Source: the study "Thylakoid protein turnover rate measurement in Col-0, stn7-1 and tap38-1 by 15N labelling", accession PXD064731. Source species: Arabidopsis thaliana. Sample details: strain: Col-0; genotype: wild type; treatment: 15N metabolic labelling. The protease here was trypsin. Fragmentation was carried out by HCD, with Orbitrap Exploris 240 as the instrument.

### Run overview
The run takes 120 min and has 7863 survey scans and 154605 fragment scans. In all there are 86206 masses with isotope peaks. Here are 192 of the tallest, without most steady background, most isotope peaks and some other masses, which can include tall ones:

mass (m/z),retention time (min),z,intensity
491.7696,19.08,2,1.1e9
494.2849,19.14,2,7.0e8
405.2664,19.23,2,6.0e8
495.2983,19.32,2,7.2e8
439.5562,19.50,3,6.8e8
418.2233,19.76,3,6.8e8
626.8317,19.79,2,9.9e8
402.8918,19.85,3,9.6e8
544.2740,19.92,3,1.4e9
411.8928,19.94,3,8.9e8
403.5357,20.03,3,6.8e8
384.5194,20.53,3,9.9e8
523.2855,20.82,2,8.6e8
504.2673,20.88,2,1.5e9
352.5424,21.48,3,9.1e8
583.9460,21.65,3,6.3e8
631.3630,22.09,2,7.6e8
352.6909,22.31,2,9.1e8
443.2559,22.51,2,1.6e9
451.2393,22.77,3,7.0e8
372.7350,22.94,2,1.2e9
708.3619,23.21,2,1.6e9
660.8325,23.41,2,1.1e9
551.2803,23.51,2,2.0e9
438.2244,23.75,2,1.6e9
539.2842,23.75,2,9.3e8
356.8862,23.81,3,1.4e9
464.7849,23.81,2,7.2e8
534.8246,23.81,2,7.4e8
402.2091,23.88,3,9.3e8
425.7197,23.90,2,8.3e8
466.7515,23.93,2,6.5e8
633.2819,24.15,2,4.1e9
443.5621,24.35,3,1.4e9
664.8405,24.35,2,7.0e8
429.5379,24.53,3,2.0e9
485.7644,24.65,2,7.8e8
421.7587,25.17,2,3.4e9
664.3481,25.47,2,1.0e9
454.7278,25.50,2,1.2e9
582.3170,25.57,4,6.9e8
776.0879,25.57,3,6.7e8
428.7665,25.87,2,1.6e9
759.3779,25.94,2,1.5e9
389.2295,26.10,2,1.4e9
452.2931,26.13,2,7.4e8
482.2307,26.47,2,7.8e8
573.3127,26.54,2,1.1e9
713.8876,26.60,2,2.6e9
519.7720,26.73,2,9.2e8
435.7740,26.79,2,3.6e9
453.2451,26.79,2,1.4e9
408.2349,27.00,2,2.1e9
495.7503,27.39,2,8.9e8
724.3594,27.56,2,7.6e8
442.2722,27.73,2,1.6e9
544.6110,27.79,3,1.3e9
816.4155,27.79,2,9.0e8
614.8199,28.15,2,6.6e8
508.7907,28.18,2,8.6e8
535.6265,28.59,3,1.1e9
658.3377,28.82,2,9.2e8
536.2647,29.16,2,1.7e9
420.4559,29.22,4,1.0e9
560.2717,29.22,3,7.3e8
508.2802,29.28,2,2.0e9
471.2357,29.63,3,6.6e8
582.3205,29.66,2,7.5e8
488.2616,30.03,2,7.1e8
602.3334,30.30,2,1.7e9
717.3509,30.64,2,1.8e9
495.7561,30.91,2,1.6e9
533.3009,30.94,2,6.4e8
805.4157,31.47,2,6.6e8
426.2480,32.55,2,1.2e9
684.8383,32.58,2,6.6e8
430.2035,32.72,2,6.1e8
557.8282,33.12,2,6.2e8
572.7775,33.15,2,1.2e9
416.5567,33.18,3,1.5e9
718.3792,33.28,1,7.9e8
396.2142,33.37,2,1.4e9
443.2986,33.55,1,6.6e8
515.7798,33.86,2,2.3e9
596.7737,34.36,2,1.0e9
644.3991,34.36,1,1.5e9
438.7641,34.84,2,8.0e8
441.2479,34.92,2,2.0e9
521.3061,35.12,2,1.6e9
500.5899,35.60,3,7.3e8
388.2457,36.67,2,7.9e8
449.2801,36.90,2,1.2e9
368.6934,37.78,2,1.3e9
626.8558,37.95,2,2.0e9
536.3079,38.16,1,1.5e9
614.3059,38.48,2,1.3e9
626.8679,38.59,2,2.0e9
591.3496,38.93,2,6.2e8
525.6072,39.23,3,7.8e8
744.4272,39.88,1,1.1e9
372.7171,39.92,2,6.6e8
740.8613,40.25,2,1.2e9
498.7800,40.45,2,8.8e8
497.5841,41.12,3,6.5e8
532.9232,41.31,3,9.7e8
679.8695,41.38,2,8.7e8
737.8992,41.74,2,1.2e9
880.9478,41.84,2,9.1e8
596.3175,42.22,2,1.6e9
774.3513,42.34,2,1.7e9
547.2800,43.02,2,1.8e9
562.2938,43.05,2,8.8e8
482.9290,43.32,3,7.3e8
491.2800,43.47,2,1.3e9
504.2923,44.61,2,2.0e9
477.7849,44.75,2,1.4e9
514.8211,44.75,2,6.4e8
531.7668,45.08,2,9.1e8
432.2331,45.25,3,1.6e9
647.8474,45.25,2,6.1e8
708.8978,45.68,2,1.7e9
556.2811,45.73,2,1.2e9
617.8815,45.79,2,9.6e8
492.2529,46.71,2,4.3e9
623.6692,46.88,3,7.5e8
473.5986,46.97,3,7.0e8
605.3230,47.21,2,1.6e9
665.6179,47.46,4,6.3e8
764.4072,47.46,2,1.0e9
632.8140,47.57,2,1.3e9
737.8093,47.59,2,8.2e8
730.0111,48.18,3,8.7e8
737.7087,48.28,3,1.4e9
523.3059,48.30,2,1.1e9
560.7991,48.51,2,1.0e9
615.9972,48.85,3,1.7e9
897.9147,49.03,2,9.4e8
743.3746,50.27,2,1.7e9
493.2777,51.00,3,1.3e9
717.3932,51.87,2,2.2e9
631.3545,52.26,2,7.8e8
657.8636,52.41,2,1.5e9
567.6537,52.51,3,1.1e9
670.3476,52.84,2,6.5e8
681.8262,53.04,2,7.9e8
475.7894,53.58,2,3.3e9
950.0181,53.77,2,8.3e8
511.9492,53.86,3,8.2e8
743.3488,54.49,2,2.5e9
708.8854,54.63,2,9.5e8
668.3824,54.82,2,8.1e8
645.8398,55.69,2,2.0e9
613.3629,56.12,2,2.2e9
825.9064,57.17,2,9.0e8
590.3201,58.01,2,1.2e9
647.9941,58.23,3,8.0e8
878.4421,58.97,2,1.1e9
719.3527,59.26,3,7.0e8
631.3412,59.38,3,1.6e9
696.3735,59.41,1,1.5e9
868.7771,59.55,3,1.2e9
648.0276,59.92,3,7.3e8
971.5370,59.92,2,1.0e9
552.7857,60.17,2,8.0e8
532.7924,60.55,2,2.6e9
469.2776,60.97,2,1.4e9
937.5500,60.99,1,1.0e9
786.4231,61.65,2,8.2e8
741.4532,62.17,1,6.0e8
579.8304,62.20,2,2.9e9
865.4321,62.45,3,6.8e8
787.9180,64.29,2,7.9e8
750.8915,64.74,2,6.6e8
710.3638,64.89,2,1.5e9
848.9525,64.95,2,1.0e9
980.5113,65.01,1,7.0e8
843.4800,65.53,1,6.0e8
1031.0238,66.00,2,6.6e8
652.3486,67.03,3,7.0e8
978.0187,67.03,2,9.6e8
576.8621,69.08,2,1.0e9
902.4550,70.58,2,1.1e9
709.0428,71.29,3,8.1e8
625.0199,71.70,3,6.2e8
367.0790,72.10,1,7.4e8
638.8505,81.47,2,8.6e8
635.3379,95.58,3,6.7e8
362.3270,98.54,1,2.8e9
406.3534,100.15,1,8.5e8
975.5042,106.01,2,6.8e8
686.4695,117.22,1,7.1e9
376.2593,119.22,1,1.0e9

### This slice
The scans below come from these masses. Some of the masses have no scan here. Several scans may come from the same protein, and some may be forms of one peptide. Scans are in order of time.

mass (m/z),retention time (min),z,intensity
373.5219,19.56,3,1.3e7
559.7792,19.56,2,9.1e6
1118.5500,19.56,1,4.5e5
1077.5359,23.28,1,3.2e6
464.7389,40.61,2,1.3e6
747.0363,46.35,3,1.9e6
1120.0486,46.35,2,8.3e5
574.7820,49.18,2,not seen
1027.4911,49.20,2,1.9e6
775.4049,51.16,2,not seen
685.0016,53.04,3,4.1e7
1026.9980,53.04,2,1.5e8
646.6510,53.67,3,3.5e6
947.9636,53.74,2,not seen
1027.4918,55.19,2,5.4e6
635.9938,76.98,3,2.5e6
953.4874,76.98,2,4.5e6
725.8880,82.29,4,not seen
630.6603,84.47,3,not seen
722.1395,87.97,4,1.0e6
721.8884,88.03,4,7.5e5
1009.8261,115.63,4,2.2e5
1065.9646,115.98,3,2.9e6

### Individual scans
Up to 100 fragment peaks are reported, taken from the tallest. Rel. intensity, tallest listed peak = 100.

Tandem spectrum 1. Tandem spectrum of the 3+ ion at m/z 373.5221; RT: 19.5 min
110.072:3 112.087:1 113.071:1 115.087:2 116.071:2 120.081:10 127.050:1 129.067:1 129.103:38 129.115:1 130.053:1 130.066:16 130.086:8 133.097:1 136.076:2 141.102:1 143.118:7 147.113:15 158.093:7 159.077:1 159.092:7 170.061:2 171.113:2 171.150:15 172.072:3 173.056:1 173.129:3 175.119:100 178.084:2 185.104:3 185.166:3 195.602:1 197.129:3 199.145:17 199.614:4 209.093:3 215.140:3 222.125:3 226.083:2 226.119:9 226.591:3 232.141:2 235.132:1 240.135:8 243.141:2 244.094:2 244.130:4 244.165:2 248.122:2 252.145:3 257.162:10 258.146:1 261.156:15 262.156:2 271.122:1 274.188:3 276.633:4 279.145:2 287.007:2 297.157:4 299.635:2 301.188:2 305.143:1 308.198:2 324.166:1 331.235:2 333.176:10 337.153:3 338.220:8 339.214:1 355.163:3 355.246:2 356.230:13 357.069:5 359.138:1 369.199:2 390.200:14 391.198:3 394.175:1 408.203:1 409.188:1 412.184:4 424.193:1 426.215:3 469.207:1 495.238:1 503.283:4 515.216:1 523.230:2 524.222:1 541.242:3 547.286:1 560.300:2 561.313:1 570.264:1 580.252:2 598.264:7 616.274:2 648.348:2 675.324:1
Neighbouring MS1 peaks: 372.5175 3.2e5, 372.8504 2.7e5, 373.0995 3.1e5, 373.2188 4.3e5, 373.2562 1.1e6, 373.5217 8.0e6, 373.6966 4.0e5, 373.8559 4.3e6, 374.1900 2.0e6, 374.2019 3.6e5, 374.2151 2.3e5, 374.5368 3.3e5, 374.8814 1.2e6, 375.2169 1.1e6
Ions assigned:
  147.113 y1 +K
  261.156 y2 +N
  390.200 y3 +E
  195.602 y3++
  503.283 y4 +L
  252.145 y4++
  560.300 y5 +G
  258.146 b2 +EK
  616.274 b5 +WDG
  129.103 y1-H2O
  130.086 y1-NH3
  244.130 y2-NH3
  243.141 y4-H2O++
  240.135 b2-H2O
  426.215 b3-H2O
  541.242 b4-H2O
  271.122 b4-H2O++
  598.264 b5-H2O
  299.635 b5-H2O++
  359.138 int(WDG)
  159.092 imm(W)
Peptide call: EKWDGLENK
Estimated probability: 0.99
Runners-up: nothing close

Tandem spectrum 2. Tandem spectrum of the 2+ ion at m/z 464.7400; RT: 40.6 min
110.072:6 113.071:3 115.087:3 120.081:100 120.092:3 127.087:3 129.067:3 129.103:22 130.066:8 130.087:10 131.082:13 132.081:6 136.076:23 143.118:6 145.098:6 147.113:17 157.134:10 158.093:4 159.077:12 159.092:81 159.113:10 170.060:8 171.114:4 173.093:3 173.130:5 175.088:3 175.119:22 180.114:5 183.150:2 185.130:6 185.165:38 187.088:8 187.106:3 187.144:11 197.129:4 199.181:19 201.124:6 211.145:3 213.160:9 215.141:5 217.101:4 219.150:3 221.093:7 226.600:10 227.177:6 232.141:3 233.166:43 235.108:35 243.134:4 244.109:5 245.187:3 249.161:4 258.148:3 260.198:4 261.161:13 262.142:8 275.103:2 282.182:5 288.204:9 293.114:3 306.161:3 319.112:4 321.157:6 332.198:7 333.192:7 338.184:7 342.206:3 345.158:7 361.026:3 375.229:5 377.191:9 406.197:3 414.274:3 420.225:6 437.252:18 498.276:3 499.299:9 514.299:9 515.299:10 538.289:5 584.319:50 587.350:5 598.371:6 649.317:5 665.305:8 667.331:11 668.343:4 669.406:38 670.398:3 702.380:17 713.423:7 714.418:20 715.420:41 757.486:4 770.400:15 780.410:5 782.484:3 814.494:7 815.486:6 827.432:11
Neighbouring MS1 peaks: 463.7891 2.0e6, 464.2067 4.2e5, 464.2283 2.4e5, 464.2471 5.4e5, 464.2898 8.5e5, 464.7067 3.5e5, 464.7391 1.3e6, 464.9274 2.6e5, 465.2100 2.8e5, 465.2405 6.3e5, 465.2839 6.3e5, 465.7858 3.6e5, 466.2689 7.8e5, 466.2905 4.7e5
Ions assigned:
  175.119 y1 +R
  338.184 y2 +Y
  437.252 y3 +V
  584.319 y4 +F
  770.400 y5 +W
  827.432 y6 +G
  159.077 b2 +TG
  345.158 b3 +W
  158.093 y1-NH3
  321.157 y2-NH3
  420.225 y3-NH3
  377.191 y5-NH3++
  131.082 a2
  120.081 imm(F)
  136.076 imm(Y)
  159.092 imm(W)
Peptide call: TGWFVYR
Estimated probability: 0.99
Runners-up: nothing close

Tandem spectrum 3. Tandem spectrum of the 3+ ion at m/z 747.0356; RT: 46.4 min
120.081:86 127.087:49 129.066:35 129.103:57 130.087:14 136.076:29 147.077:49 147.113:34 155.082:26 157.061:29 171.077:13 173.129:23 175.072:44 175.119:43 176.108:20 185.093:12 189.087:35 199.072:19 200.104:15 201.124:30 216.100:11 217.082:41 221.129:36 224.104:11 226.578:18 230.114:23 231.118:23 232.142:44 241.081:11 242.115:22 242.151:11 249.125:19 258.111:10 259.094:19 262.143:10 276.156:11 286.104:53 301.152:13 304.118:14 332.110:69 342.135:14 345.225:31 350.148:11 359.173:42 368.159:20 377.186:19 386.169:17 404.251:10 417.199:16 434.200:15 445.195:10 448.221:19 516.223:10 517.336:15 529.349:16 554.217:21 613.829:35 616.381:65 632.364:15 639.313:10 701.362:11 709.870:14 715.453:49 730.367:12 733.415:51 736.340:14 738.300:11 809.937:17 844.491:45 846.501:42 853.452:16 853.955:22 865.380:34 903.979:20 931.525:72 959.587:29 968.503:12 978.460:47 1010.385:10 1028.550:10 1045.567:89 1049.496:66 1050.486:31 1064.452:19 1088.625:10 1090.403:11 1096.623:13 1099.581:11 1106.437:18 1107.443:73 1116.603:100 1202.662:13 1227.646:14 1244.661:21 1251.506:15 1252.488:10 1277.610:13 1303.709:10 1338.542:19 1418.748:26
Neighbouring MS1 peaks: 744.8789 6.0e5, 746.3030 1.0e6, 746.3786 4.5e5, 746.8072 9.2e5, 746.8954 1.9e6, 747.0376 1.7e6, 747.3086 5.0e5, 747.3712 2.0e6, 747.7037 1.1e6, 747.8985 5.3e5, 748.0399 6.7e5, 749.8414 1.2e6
Ions assigned:
  147.113 y1 +K
  276.156 y2 +E
  404.251 y3 +K
  517.336 y4 +L
  632.364 y5 +D
  733.415 y6 +T
  846.501 y7 +I
  959.587 y8 +L
  1088.625 y9 +E
  1202.662 y10 +N
  1303.709 y11 +T
  1418.748 y12 +D
  709.870 y12++
  809.937 y14++ +SI
  853.452 y15++ +S
  903.979 y16++ +T
  968.503 y17++ +E
  175.072 b2 +SS
  304.118 b3 +E
  129.103 y1-H2O
  130.087 y1-NH3
  701.362 y12-NH3++
  157.061 b2-H2O
  286.104 b3-H2O
  147.077 a2
  417.199 int(SIDT)
  853.955 y15++ iso1
Peptide call: SSEETSSIDTNELITDLKEK
Estimated probability: 0.99
Runners-up: nothing close

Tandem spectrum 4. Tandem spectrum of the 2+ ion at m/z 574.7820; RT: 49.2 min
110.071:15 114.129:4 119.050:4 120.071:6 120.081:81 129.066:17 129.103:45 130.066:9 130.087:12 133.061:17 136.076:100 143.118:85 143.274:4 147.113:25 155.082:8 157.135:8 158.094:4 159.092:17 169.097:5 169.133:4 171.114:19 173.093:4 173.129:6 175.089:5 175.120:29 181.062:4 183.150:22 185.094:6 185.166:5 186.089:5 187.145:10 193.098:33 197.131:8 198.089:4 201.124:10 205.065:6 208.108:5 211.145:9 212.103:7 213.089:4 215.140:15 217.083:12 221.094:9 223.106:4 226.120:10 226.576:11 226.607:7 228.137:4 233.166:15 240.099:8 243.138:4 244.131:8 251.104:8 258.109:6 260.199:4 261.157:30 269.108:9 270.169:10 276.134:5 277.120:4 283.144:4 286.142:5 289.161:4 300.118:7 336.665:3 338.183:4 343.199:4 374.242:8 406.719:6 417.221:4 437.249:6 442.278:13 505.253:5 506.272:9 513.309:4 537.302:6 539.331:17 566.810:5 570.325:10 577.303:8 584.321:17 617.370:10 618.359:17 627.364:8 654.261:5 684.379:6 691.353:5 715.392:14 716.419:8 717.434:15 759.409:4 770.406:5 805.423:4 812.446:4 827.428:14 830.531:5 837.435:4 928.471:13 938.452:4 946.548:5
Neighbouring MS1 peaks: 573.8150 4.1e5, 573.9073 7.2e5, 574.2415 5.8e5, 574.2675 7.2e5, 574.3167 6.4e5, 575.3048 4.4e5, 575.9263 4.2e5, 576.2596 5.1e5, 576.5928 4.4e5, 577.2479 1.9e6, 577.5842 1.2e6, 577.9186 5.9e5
Against scan 2, this peptide measures about 220.08 Da heavier. The peaks in common include that scan's y1, y2, y3, y4, y5 and y6.
Ions assigned:
  175.120 y1 +R
  338.183 y2 +Y
  437.249 y3 +V
  584.321 y4 +F
  770.406 y5 +W
  827.428 y6 +G
  928.471 y7 +T
  221.094 b2 +GY
  158.094 y1-NH3
  193.098 a2
  120.081 imm(F)
  136.076 imm(Y)
  159.092 imm(W)
Peptide call: GYTGWFVYR
Estimated probability: 0.95
Runners-up: nothing close

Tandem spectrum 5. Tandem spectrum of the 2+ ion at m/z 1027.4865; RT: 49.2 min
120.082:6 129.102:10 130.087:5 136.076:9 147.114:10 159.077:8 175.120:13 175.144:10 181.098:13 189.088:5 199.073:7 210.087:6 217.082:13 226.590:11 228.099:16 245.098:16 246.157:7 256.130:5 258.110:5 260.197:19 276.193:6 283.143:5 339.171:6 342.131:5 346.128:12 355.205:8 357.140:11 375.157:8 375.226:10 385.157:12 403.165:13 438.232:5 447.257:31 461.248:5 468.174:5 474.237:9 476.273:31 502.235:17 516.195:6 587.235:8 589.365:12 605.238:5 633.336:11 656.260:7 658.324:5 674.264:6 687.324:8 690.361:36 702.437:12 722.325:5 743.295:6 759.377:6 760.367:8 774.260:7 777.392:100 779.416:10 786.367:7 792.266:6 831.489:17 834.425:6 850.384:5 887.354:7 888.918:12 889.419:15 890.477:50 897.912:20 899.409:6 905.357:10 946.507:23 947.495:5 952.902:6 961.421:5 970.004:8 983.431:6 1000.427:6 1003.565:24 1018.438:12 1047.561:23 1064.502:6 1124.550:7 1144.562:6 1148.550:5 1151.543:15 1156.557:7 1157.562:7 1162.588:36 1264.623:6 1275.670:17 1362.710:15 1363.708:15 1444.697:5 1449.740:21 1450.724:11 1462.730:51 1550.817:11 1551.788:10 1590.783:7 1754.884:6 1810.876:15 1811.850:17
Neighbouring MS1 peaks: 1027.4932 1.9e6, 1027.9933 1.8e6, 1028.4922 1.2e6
Ions assigned:
  147.114 y1 +K
  260.197 y2 +L
  375.226 y3 +D
  476.273 y4 +T
  589.365 y5 +I
  702.437 y6 +L
  831.489 y7 +E
  946.507 y8 +N(deam)
  1047.561 y9 +T
  1162.588 y10 +D
  1275.670 y11 +I
  1362.710 y12 +S
  1449.740 y13 +S
  159.077 b2 +AS
  375.157 b4 +SE
  605.238 b6 +ET
  129.102 y1-H2O
  130.087 y1-NH3
  1144.562 y10-H2O
  228.099 b3-H2O
  357.140 b4-H2O
  587.235 b6-H2O
  674.264 b7-H2O
  346.128 int(SEE)
  1363.708 y12 iso1
Peptide call: ASSEETSSIDTN(deam)ELITDLK
Estimated probability: 0.99
Runners-up: nothing close

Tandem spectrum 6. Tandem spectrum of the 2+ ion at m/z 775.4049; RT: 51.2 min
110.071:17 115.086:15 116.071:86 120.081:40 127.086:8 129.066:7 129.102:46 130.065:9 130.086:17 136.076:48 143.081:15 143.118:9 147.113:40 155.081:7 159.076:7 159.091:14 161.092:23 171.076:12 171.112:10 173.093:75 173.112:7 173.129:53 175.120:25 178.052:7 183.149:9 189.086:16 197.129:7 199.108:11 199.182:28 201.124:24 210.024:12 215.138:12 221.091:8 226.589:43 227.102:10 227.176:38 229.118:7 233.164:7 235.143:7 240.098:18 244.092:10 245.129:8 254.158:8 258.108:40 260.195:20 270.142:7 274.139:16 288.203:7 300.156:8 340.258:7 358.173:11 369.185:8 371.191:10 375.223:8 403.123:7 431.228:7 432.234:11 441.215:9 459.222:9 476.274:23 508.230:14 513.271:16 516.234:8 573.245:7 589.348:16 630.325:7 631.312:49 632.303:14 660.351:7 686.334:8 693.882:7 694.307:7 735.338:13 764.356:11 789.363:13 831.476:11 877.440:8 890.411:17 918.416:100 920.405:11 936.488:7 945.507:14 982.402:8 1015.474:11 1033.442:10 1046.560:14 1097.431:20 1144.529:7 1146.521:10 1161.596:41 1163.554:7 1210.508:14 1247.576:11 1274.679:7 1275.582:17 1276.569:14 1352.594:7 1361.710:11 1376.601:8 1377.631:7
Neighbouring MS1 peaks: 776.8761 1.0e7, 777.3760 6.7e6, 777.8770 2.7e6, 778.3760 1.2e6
Compared with scan 5, the neutral mass is about 504.16 Da lighter. Recurring here: that scan's y1, y2, y3, y4 and y7.
Ions assigned:
  147.113 y1 +K
  260.195 y2 +L
  375.223 y3 +D
  476.274 y4 +T
  589.348 y5 +I
  831.476 y7 +EL
  945.507 y8 +N
  1046.560 y9 +T
  1161.596 y10 +D
  1274.679 y11 +I
  1361.710 y12 +S
  189.086 b2 +TS
  129.102 y1-H2O
  130.086 y1-NH3
  171.076 b2-H2O
  258.108 b3-H2O
  371.191 b4-H2O
  161.092 a2
Peptide call: TSSIDTNELITDLK
Estimated probability: 0.99
Runners-up: nothing close

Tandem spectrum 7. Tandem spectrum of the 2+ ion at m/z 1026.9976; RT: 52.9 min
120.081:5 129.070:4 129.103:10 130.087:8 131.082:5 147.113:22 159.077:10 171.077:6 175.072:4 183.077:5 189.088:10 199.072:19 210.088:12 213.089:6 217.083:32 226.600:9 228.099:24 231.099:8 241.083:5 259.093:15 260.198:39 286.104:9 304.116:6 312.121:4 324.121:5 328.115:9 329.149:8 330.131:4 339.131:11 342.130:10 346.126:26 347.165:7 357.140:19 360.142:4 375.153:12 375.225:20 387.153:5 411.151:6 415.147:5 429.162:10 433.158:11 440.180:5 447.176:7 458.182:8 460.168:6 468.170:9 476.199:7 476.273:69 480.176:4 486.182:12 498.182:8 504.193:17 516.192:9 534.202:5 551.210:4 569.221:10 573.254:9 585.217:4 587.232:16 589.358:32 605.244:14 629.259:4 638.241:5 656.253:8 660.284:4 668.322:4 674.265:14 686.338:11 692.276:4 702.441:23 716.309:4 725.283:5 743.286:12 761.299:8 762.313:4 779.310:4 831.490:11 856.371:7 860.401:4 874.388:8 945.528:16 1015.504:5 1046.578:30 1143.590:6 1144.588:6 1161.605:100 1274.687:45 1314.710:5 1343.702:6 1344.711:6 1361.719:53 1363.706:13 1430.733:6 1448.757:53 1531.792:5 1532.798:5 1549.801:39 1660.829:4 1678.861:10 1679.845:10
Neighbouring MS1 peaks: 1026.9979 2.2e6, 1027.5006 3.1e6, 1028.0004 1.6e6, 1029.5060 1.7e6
Compared with scan 5, the neutral mass is about 0.98 Da lighter. Recurring here: scan 5's b6, y1, y2, y3, y4, y5, y6 and y7. Shifted by that mass: that scan's y8 to 945.528, y9 to 1046.578, y10 to 1161.605, y11 to 1274.687, y12 to 1361.719.
Ions assigned:
  147.113 y1 +K
  260.198 y2 +L
  375.225 y3 +D
  476.273 y4 +T
  589.358 y5 +I
  702.441 y6 +L
  831.490 y7 +E
  945.528 y8 +N
  1046.578 y9 +T
  1161.605 y10 +D
  1274.687 y11 +I
  1361.719 y12 +S
  1448.757 y13 +S
  1549.801 y14 +T
  1678.861 y15 +E
  159.077 b2 +AS
  375.153 b4 +SE
  504.193 b5 +E
  605.244 b6 +T
  692.276 b7 +S
  779.310 b8 +S
  129.103 y1-H2O
  130.087 y1-NH3
  1143.590 y10-H2O
  1144.588 y10-NH3
  1343.702 y12-H2O
  1430.733 y13-H2O
  1531.792 y14-H2O
  1660.829 y15-H2O
  228.099 b3-H2O
  357.140 b4-H2O
  486.182 b5-H2O
  587.232 b6-H2O
  674.265 b7-H2O
  761.299 b8-H2O
  874.388 b9-H2O
  131.082 a2
  476.199 a5
  171.077 int(TS-H2O)
  175.072 int(SS)
  189.088 int(TS)
  199.072 int(SE-H2O)
  213.089 int(ET-H2O)
  217.083 int(SE)
  231.099 int(ET)
  241.083 int(EE-H2O)
  259.093 int(EE)
  286.104 int(SSE-H2O)
  304.116 int(SSE)
  328.115 int(SEE-H2O)
  342.130 int(EET-H2O)
  346.126 int(SEE)
  360.142 int(EET)
  433.158 int(SSEE)
  447.176 int(SEET)
  460.168 int(DTNE)
  1344.711 y12-H2O iso1
  1532.798 y14-H2O iso1
Peptide call: ASSEETSSIDTNELITDLK
Estimated probability: 0.99
Runners-up: nothing close

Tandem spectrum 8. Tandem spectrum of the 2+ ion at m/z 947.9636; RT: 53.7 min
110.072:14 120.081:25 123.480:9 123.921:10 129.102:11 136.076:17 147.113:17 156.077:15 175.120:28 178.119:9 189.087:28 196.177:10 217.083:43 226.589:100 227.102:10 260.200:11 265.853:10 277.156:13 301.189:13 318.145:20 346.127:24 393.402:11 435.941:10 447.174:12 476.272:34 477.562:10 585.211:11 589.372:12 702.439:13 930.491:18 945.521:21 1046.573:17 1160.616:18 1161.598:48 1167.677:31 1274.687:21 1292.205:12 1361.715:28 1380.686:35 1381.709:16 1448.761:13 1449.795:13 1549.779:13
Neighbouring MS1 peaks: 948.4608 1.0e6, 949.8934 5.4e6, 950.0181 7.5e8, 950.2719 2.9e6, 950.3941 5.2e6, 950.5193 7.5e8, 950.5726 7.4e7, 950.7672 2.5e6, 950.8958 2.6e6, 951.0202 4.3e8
Compared with scan 7, the neutral mass is about 158.07 Da lighter. Recurring here: scan 7's y6, y8, y9, y10, y11, y12, y13 and y14. Moved by the same mass: scan 7's b4 to 217.083 (b2 here), b5 to 346.127 (b3 here), b6 to 447.174 (b4 here).
Ions assigned:
  147.113 y1 +K
  260.200 y2 +L
  476.272 y4 +TD
  702.439 y6 +LI
  945.521 y8 +NE
  1046.573 y9 +T
  1161.598 y10 +D
  1274.687 y11 +I
  1361.715 y12 +S
  1448.761 y13 +S
  1549.779 y14 +T
  217.083 b2 +SE
  346.127 b3 +E
  447.174 b4 +T
  129.102 y1-H2O
  189.087 a2
Peptide call: SEETSSIDTNELITDLK
Estimated probability: 0.99
Runners-up: nothing close

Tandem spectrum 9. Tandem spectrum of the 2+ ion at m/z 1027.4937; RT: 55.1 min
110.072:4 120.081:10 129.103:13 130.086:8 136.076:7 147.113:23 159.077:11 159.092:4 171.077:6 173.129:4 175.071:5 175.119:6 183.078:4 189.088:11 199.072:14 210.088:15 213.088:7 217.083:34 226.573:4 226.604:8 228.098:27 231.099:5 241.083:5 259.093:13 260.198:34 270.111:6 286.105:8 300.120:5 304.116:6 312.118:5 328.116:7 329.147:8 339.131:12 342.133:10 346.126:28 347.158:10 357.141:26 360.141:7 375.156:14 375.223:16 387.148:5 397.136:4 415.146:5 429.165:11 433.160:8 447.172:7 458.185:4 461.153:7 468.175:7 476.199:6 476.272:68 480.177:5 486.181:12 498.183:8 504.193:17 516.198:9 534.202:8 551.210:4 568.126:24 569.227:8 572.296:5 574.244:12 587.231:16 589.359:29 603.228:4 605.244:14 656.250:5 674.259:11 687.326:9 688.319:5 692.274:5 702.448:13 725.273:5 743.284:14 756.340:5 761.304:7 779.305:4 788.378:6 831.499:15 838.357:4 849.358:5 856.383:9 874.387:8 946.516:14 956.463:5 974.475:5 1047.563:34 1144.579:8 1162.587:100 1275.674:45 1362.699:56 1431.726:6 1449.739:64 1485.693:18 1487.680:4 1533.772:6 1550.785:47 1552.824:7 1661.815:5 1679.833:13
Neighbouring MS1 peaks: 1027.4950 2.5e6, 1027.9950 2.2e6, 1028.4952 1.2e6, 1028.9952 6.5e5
The same precursor as scan 5, but 6 min later. The peaks in common include that scan's y5, y6, y8, y9, y10, y11, y12 and y13.
Ions assigned:
  147.113 y1 +K
  260.198 y2 +L
  375.223 y3 +D
  476.272 y4 +T
  589.359 y5 +I
  702.448 y6 +L
  946.516 y8 +N(deam)E
  1047.563 y9 +T
  1162.587 y10 +D
  1275.674 y11 +I
  1362.699 y12 +S
  1449.739 y13 +S
  1550.785 y14 +T
  1679.833 y15 +E
  159.077 b2 +AS
  375.156 b4 +SE
  504.193 b5 +E
  605.244 b6 +T
  692.274 b7 +S
  779.305 b8 +S
  129.103 y1-H2O
  130.086 y1-NH3
  1144.579 y10-H2O
  1431.726 y13-H2O
  1533.772 y14-NH3
  1661.815 y15-H2O
  228.098 b3-H2O
  357.141 b4-H2O
  486.181 b5-H2O
  587.231 b6-H2O
  674.259 b7-H2O
  761.304 b8-H2O
  874.387 b9-H2O
  347.158 a4
  476.199 a5
  171.077 int(TS-H2O)
  175.071 int(SS)
  189.088 int(TS)
  199.072 int(SE-H2O)
  213.088 int(ET-H2O)
  217.083 int(SE)
  231.099 int(ET)
  241.083 int(EE-H2O)
  259.093 int(EE)
  286.105 int(SSE-H2O)
  304.116 int(SSE)
  328.116 int(SEE-H2O)
  342.133 int(EET-H2O)
  346.126 int(SEE)
  360.141 int(EET)
  433.160 int(SSEE)
  447.172 int(SEET)
  461.153 int(DTN(deam)E)
Peptide call: ASSEETSSIDTN(deam)ELITDLK
Estimated probability: 0.99
Runners-up: nothing close

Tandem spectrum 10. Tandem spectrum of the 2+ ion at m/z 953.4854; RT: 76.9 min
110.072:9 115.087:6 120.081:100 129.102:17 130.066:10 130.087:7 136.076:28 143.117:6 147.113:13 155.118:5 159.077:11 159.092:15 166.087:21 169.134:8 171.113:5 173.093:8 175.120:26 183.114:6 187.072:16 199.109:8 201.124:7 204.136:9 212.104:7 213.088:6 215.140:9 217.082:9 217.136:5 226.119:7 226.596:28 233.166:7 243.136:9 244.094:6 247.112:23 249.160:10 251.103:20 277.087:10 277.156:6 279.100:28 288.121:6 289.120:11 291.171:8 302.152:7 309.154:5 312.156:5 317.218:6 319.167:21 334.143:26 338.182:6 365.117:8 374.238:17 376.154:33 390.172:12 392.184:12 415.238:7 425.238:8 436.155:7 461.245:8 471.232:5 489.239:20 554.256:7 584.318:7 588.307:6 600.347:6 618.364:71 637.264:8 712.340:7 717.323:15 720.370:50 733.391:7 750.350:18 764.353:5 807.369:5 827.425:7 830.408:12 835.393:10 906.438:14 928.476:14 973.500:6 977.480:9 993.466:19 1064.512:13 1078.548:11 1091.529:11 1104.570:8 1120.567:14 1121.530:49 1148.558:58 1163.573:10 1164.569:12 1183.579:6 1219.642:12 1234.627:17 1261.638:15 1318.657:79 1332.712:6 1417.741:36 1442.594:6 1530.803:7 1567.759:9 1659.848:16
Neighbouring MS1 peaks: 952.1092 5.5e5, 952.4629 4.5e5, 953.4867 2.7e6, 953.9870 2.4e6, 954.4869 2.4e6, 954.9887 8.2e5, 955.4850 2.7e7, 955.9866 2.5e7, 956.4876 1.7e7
Compared with scan 4, this peptide measures about 757.41 Da heavier. The peaks in common include that scan's y1, y2, y4, y6 and y7.
Ions assigned:
  175.120 y1 +R
  338.182 y2 +Y
  584.318 y4 +FV
  827.425 y6 +GW
  928.476 y7 +T
  1091.529 y8 +Y
  1148.558 y9 +G
  1261.638 y10 +L
  1318.657 y11 +G
  1417.741 y12 +V
  1530.803 y13 +L
  1659.848 y14 +E
  247.112 b2 +VM(ox)
  376.154 b3 +E
  489.239 b4 +L
  588.307 b5 +V
  183.114 b2-CH4SO
  312.156 b3-CH4SO
  425.238 b4-CH4SO
  471.232 b4-H2O
  461.245 a4
  390.172 int(M(ox)EL)
  120.081 imm(F)
  136.076 imm(Y)
  159.092 imm(W)
Peptide call: VM(ox)ELVGLGYTGWFVYR
Estimated probability: 0.99
Runners-up: nothing close

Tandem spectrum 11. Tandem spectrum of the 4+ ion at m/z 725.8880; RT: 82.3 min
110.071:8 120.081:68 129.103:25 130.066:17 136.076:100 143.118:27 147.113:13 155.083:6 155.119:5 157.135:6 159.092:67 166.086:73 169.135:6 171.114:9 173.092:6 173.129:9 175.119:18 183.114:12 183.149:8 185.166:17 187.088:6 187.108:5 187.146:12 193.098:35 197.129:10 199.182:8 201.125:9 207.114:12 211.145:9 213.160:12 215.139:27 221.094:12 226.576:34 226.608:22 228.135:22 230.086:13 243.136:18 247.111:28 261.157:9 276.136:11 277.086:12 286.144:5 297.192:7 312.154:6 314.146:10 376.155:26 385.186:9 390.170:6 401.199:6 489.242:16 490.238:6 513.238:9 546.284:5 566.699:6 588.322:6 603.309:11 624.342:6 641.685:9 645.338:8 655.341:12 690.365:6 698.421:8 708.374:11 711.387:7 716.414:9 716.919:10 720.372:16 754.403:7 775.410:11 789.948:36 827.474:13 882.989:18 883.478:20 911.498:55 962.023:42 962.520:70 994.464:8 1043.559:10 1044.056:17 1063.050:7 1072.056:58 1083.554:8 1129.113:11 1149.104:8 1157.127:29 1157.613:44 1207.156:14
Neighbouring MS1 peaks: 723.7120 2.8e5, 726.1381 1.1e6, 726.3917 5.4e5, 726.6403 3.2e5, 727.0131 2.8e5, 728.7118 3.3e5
Relative to scan 10, the neutral mass is about 994.57 Da heavier. Shared peaks include scan 10's b2, b3, b4 and y1.
Ions assigned:
  175.119 y1 +R
  624.342 y5
  716.414 y11++
  789.948 y12++ +F
  882.989 y13++ +W
  911.498 y14++ +G
  962.023 y15++ +T
  641.685 y15+++
  1043.559 y16++ +Y
  1072.056 y17++ +G
  1157.127 y19++ +GL
  247.111 b2 +VM(ox)
  376.155 b3 +E
  489.242 b4 +L
  645.338 b6 +VG
  1063.050 y17-H2O++
  183.114 b2-CH4SO
  228.135 int(GLG)
  390.170 int(M(ox)EL)
  120.081 imm(F)
  136.076 imm(Y)
  159.092 imm(W)
  716.919 y11++ iso1
  962.520 y15++ iso1
  1044.056 y16++ iso1
Peptide call: VM(ox)ELVGLGYTGWFVYRYLLFKSSR
Estimated probability: 0.99
Runners-up: nothing close

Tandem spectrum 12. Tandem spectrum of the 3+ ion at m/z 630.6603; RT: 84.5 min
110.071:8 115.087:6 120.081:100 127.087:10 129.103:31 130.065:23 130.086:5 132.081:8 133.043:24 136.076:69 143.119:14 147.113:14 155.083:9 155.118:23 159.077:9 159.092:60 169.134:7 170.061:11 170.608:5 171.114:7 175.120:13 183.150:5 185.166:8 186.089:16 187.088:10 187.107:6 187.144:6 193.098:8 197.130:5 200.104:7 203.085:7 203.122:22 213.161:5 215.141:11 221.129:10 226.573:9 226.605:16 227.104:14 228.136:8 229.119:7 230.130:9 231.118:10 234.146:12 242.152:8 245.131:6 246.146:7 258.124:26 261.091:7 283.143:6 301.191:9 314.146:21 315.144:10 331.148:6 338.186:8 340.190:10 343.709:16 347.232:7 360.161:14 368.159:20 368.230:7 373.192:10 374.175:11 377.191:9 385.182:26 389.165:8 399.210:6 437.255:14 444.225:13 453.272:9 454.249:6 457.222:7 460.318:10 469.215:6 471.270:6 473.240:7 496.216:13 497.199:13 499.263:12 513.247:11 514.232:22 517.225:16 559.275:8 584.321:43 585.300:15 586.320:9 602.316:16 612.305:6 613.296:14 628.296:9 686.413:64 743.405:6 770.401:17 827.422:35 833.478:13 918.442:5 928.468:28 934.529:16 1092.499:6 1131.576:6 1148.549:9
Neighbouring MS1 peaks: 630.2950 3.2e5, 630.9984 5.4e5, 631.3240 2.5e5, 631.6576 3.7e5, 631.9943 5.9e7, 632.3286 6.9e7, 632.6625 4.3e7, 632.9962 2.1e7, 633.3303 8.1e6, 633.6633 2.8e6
Relative to scan 10, the neutral mass is about 16.00 Da lighter. Shared peaks include that scan's y1, y2, y4, y6, y7 and y9. Shifted by that mass: scan 10's b2 to 231.118, b3 to 360.161, b4 to 473.240.
Ions assigned:
  175.120 y1 +R
  338.186 y2 +Y
  437.255 y3 +V
  584.321 y4 +F
  770.401 y5 +W
  827.422 y6 +G
  928.468 y7 +T
  1148.549 y9 +GY
  231.118 b2 +VM
  360.161 b3 +E
  473.240 b4 +L
  377.191 y5-NH3++
  203.122 a2
  228.136 int(GLG)
  374.175 int(MEL)
  120.081 imm(F)
  136.076 imm(Y)
  159.092 imm(W)
Peptide call: VMELVGLGYTGWFVYR
Estimated probability: 0.99
Runners-up: nothing close

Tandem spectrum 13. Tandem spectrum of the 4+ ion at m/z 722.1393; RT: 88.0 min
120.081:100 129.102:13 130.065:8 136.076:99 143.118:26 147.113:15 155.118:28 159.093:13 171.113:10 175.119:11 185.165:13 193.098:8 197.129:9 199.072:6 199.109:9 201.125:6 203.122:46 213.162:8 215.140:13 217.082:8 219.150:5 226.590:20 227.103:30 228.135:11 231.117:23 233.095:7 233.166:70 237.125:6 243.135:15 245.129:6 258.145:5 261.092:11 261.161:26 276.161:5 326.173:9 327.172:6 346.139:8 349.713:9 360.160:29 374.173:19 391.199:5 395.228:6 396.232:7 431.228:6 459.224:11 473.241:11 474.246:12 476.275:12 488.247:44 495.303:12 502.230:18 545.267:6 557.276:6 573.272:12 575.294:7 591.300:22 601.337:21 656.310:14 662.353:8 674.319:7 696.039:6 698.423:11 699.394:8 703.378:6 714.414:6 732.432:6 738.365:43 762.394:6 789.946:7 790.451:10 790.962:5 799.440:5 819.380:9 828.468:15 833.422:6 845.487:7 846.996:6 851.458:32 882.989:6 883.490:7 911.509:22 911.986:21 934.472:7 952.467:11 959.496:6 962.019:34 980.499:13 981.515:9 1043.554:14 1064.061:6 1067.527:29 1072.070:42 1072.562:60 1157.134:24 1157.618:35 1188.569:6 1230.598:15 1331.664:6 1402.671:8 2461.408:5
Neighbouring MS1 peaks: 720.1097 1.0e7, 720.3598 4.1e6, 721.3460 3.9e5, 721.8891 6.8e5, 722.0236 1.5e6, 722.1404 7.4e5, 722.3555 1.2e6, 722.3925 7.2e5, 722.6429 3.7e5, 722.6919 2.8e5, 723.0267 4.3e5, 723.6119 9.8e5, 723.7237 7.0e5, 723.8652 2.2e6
Ions assigned:
  175.119 y1 +R
  789.946 y12++
  882.989 y13++ +W
  911.509 y14++ +G
  962.019 y15++ +T
  1043.554 y16++ +Y
  696.039 y16+++
  1072.070 y17++ +G
  231.117 b2 +VM
  360.160 b3 +E
  473.241 b4 +L
  799.440 b8
  245.129 y2-NH3
  203.122 a2
  228.135 int(GLG)
  374.173 int(MEL)
  391.199 int(GLGY)
  120.081 imm(F)
  136.076 imm(Y)
  159.093 imm(W)
  790.451 y12++ iso1
  883.490 y13++ iso1
  1072.562 y17++ iso1
Peptide call: VMELVGLGYTGWFVYRYLLFKSSR selected as M+1
Estimated probability: 0.90
Runners-up: nothing close

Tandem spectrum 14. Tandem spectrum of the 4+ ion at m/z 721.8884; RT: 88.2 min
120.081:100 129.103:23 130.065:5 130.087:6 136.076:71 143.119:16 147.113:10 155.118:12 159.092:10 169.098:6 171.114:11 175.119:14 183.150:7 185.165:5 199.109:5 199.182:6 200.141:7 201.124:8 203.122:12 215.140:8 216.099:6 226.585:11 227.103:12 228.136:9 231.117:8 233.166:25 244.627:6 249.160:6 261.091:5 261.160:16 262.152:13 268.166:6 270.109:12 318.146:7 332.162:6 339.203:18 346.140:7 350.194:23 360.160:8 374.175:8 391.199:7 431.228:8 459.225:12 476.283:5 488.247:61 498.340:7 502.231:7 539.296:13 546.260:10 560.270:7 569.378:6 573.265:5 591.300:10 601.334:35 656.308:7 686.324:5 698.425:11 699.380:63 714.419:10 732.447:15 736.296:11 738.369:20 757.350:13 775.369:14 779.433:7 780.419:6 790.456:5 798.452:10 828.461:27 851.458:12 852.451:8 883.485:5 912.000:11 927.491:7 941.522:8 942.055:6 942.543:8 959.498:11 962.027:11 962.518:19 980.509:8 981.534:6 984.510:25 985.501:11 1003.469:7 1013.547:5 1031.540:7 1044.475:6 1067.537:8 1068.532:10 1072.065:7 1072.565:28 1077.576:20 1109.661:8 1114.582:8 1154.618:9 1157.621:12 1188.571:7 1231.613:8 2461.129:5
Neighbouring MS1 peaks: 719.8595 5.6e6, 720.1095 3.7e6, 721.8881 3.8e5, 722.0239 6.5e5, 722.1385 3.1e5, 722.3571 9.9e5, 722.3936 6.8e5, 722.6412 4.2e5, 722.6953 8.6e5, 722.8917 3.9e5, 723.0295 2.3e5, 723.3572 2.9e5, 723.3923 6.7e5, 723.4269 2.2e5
Relative to scan 11, the neutral mass is about 16.00 Da lighter. The peaks in common include scan 11's y1, y15++ and y17++. Shifted by that mass: that scan's b2 to 231.117, b3 to 360.160.
Ions assigned:
  175.119 y1 +R
  262.152 y2 +S
  962.027 y15++
  1072.065 y17++ +GY
  231.117 b2 +VM
  360.160 b3 +E
  203.122 a2
  332.162 a3
  228.136 int(GLG)
  374.175 int(MEL)
  391.199 int(GLGY)
  120.081 imm(F)
  136.076 imm(Y)
  159.092 imm(W)
Peptide call: VMELVGLGYTGWFVYRYLLFKSSR
Estimated probability: 0.90
Runners-up: nothing close
Probable co-eluting peptide: IFPEFQATYSELFDSLEK, charge 3, m/z 722.02; its peaks: y1 147.113, b2 261.160, y5 591.300, y6 738.369, y7 851.458, y9 1067.537

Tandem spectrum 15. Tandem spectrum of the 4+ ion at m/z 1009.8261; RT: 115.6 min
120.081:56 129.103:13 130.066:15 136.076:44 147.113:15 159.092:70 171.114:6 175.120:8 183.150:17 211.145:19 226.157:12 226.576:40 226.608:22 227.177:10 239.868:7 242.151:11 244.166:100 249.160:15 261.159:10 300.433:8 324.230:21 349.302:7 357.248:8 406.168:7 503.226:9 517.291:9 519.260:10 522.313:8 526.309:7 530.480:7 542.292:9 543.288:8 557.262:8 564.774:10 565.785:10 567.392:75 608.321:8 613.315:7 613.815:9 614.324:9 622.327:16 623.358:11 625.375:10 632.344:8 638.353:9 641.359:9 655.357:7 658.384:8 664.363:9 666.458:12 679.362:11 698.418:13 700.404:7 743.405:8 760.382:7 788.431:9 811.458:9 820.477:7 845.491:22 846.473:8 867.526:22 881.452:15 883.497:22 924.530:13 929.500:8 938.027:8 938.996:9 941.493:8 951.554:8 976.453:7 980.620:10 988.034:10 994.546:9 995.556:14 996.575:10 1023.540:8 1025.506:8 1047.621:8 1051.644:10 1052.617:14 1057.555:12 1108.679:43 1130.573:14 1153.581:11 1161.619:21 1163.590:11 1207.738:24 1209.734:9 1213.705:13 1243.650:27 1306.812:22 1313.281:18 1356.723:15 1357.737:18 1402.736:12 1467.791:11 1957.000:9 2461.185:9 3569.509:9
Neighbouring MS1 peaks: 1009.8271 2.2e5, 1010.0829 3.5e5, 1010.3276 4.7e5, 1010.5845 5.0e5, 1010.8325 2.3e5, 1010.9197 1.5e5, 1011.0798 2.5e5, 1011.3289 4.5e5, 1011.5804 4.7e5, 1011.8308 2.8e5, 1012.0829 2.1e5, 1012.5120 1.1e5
Ions assigned:
  147.113 y1 +K
  244.166 y2 +P
  357.248 y3 +L
  567.392 y5 +PL
  666.458 y6 +V
  867.526 y8 +NS
  980.620 y9 +I
  1051.644 y10 +A
  1108.679 y11 +G
  1207.738 y12 +V
  1306.812 y13 +V
  1130.573 b10
  565.785 b10++
  1243.650 b11 +L
  622.327 b11++
  1356.723 b12 +I
  760.382 b13++ +Y
  881.452 b17++
  129.103 y1-H2O
  226.157 y2-H2O
  557.262 b10-NH3++
  613.315 b11-H2O++
  613.815 b11-NH3++
  1957.000 b19-NH3
  242.151 int(GAI)
  324.230 int(PLL)
  136.076 imm(Y)
  159.092 imm(W)
  1357.737 b12 iso1
Peptide call: WDGLENKSTVLIYGGGAIVAVWLSSIVVGAINSVPLLPK
Estimated probability: 0.90
Runners-up: nothing close

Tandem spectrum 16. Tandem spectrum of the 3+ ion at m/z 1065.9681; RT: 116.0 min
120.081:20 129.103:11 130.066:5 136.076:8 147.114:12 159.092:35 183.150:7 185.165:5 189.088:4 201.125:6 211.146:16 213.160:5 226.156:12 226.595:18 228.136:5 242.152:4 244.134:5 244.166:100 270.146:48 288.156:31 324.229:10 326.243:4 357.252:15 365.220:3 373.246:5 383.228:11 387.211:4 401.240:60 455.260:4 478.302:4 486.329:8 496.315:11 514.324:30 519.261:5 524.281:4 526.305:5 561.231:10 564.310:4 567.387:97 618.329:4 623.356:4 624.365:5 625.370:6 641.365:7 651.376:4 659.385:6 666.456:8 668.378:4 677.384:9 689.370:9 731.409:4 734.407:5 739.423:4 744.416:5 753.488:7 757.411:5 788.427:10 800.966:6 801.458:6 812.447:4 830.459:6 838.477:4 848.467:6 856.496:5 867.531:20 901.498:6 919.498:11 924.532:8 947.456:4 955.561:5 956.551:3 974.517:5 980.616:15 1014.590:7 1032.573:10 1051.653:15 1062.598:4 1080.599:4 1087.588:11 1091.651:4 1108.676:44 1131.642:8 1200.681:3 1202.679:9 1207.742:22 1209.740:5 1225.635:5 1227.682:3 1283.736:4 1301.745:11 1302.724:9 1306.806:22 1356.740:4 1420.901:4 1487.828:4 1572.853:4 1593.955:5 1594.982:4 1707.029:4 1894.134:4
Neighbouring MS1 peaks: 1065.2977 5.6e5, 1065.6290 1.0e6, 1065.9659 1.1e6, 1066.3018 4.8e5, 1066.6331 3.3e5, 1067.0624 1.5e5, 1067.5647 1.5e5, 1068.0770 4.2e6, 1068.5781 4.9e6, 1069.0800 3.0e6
Ions assigned:
  147.114 y1 +K
  244.166 y2 +P
  357.252 y3 +L
  567.387 y5 +PL
  666.456 y6 +V
  753.488 y7 +S
  867.531 y8 +N
  980.616 y9 +I
  1051.653 y10 +A
  1108.676 y11 +G
  1207.742 y12 +V
  1306.806 y13 +V
  1593.955 y16 +SSI
  1707.029 y17 +L
  189.088 b2 +ST
  288.156 b3 +V
  401.240 b4 +L
  514.324 b5 +I
  677.384 b6 +Y
  734.407 b7 +G
  919.498 b10 +GGA
  1032.573 b11 +I
  1131.642 b12 +V
  1202.679 b13 +A
  1301.745 b14 +V
  1487.828 b15 +W
  129.103 y1-H2O
  226.156 y2-H2O
  1091.651 y11-NH3
  270.146 b3-H2O
  383.228 b4-H2O
  496.315 b5-H2O
  659.385 b6-H2O
  1283.736 b14-H2O
  373.246 a4
  486.329 a5
  183.150 int(PL-CO)
  185.165 int(VL-CO)
  201.125 int(TV)
  211.146 int(PL)
  213.160 int(VL)
  228.136 int(IN)
  242.152 int(GAI)
  324.229 int(PLL)
  326.243 int(VLI)
  136.076 imm(Y)
  159.092 imm(W)
Peptide call: STVLIYGGGAIVAVWLSSIVVGAINSVPLLPK selected as M+2
Estimated probability: 0.99
Runners-up: nothing close

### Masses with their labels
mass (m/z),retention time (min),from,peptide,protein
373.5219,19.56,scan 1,EKWDGLENK,CURT1A
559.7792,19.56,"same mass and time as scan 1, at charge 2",EKWDGLENK,CURT1A
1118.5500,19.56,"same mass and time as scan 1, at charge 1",EKWDGLENK,CURT1A
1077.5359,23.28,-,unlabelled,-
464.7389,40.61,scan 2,TGWFVYR,CURT1A
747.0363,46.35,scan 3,SSEETSSIDTNELITDLKEK,CURT1A
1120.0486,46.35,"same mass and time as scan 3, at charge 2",SSEETSSIDTNELITDLKEK,CURT1A
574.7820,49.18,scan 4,GYTGWFVYR,CURT1A
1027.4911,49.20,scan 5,ASSEETSSIDTN(deam)ELITDLK,CURT1A
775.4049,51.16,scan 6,TSSIDTNELITDLK,CURT1A
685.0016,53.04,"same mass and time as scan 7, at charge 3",ASSEETSSIDTNELITDLK,CURT1A
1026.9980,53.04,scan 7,ASSEETSSIDTNELITDLK,CURT1A
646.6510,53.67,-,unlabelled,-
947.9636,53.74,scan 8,SEETSSIDTNELITDLK,CURT1A
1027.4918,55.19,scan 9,ASSEETSSIDTN(deam)ELITDLK,CURT1A
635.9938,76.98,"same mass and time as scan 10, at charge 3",VM(ox)ELVGLGYTGWFVYR,CURT1A
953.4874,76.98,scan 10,VM(ox)ELVGLGYTGWFVYR,CURT1A
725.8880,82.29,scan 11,VM(ox)ELVGLGYTGWFVYRYLLFKSSR,CURT1A
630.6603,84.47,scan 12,VMELVGLGYTGWFVYR,CURT1A
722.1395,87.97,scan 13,VMELVGLGYTGWFVYRYLLFKSSR selected as M+1,CURT1A
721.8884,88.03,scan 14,VMELVGLGYTGWFVYRYLLFKSSR,CURT1A
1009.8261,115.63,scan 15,WDGLENKSTVLIYGGGAIVAVWLSSIVVGAINSVPLLPK,CURT1A
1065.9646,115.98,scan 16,STVLIYGGGAIVAVWLSSIVVGAINSVPLLPK selected as M+2,CURT1A

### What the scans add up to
- Scans 1, 2, 3, 4, 5, 6, 7, 8, 9, 10, 11, 12, 13, 14, 15 and 16: 11 peptides of Protein CURVATURE THYLAKOID 1A, chloroplastic (CURT1A, O04616). These scans cover residues 63-146 of its 164 residues.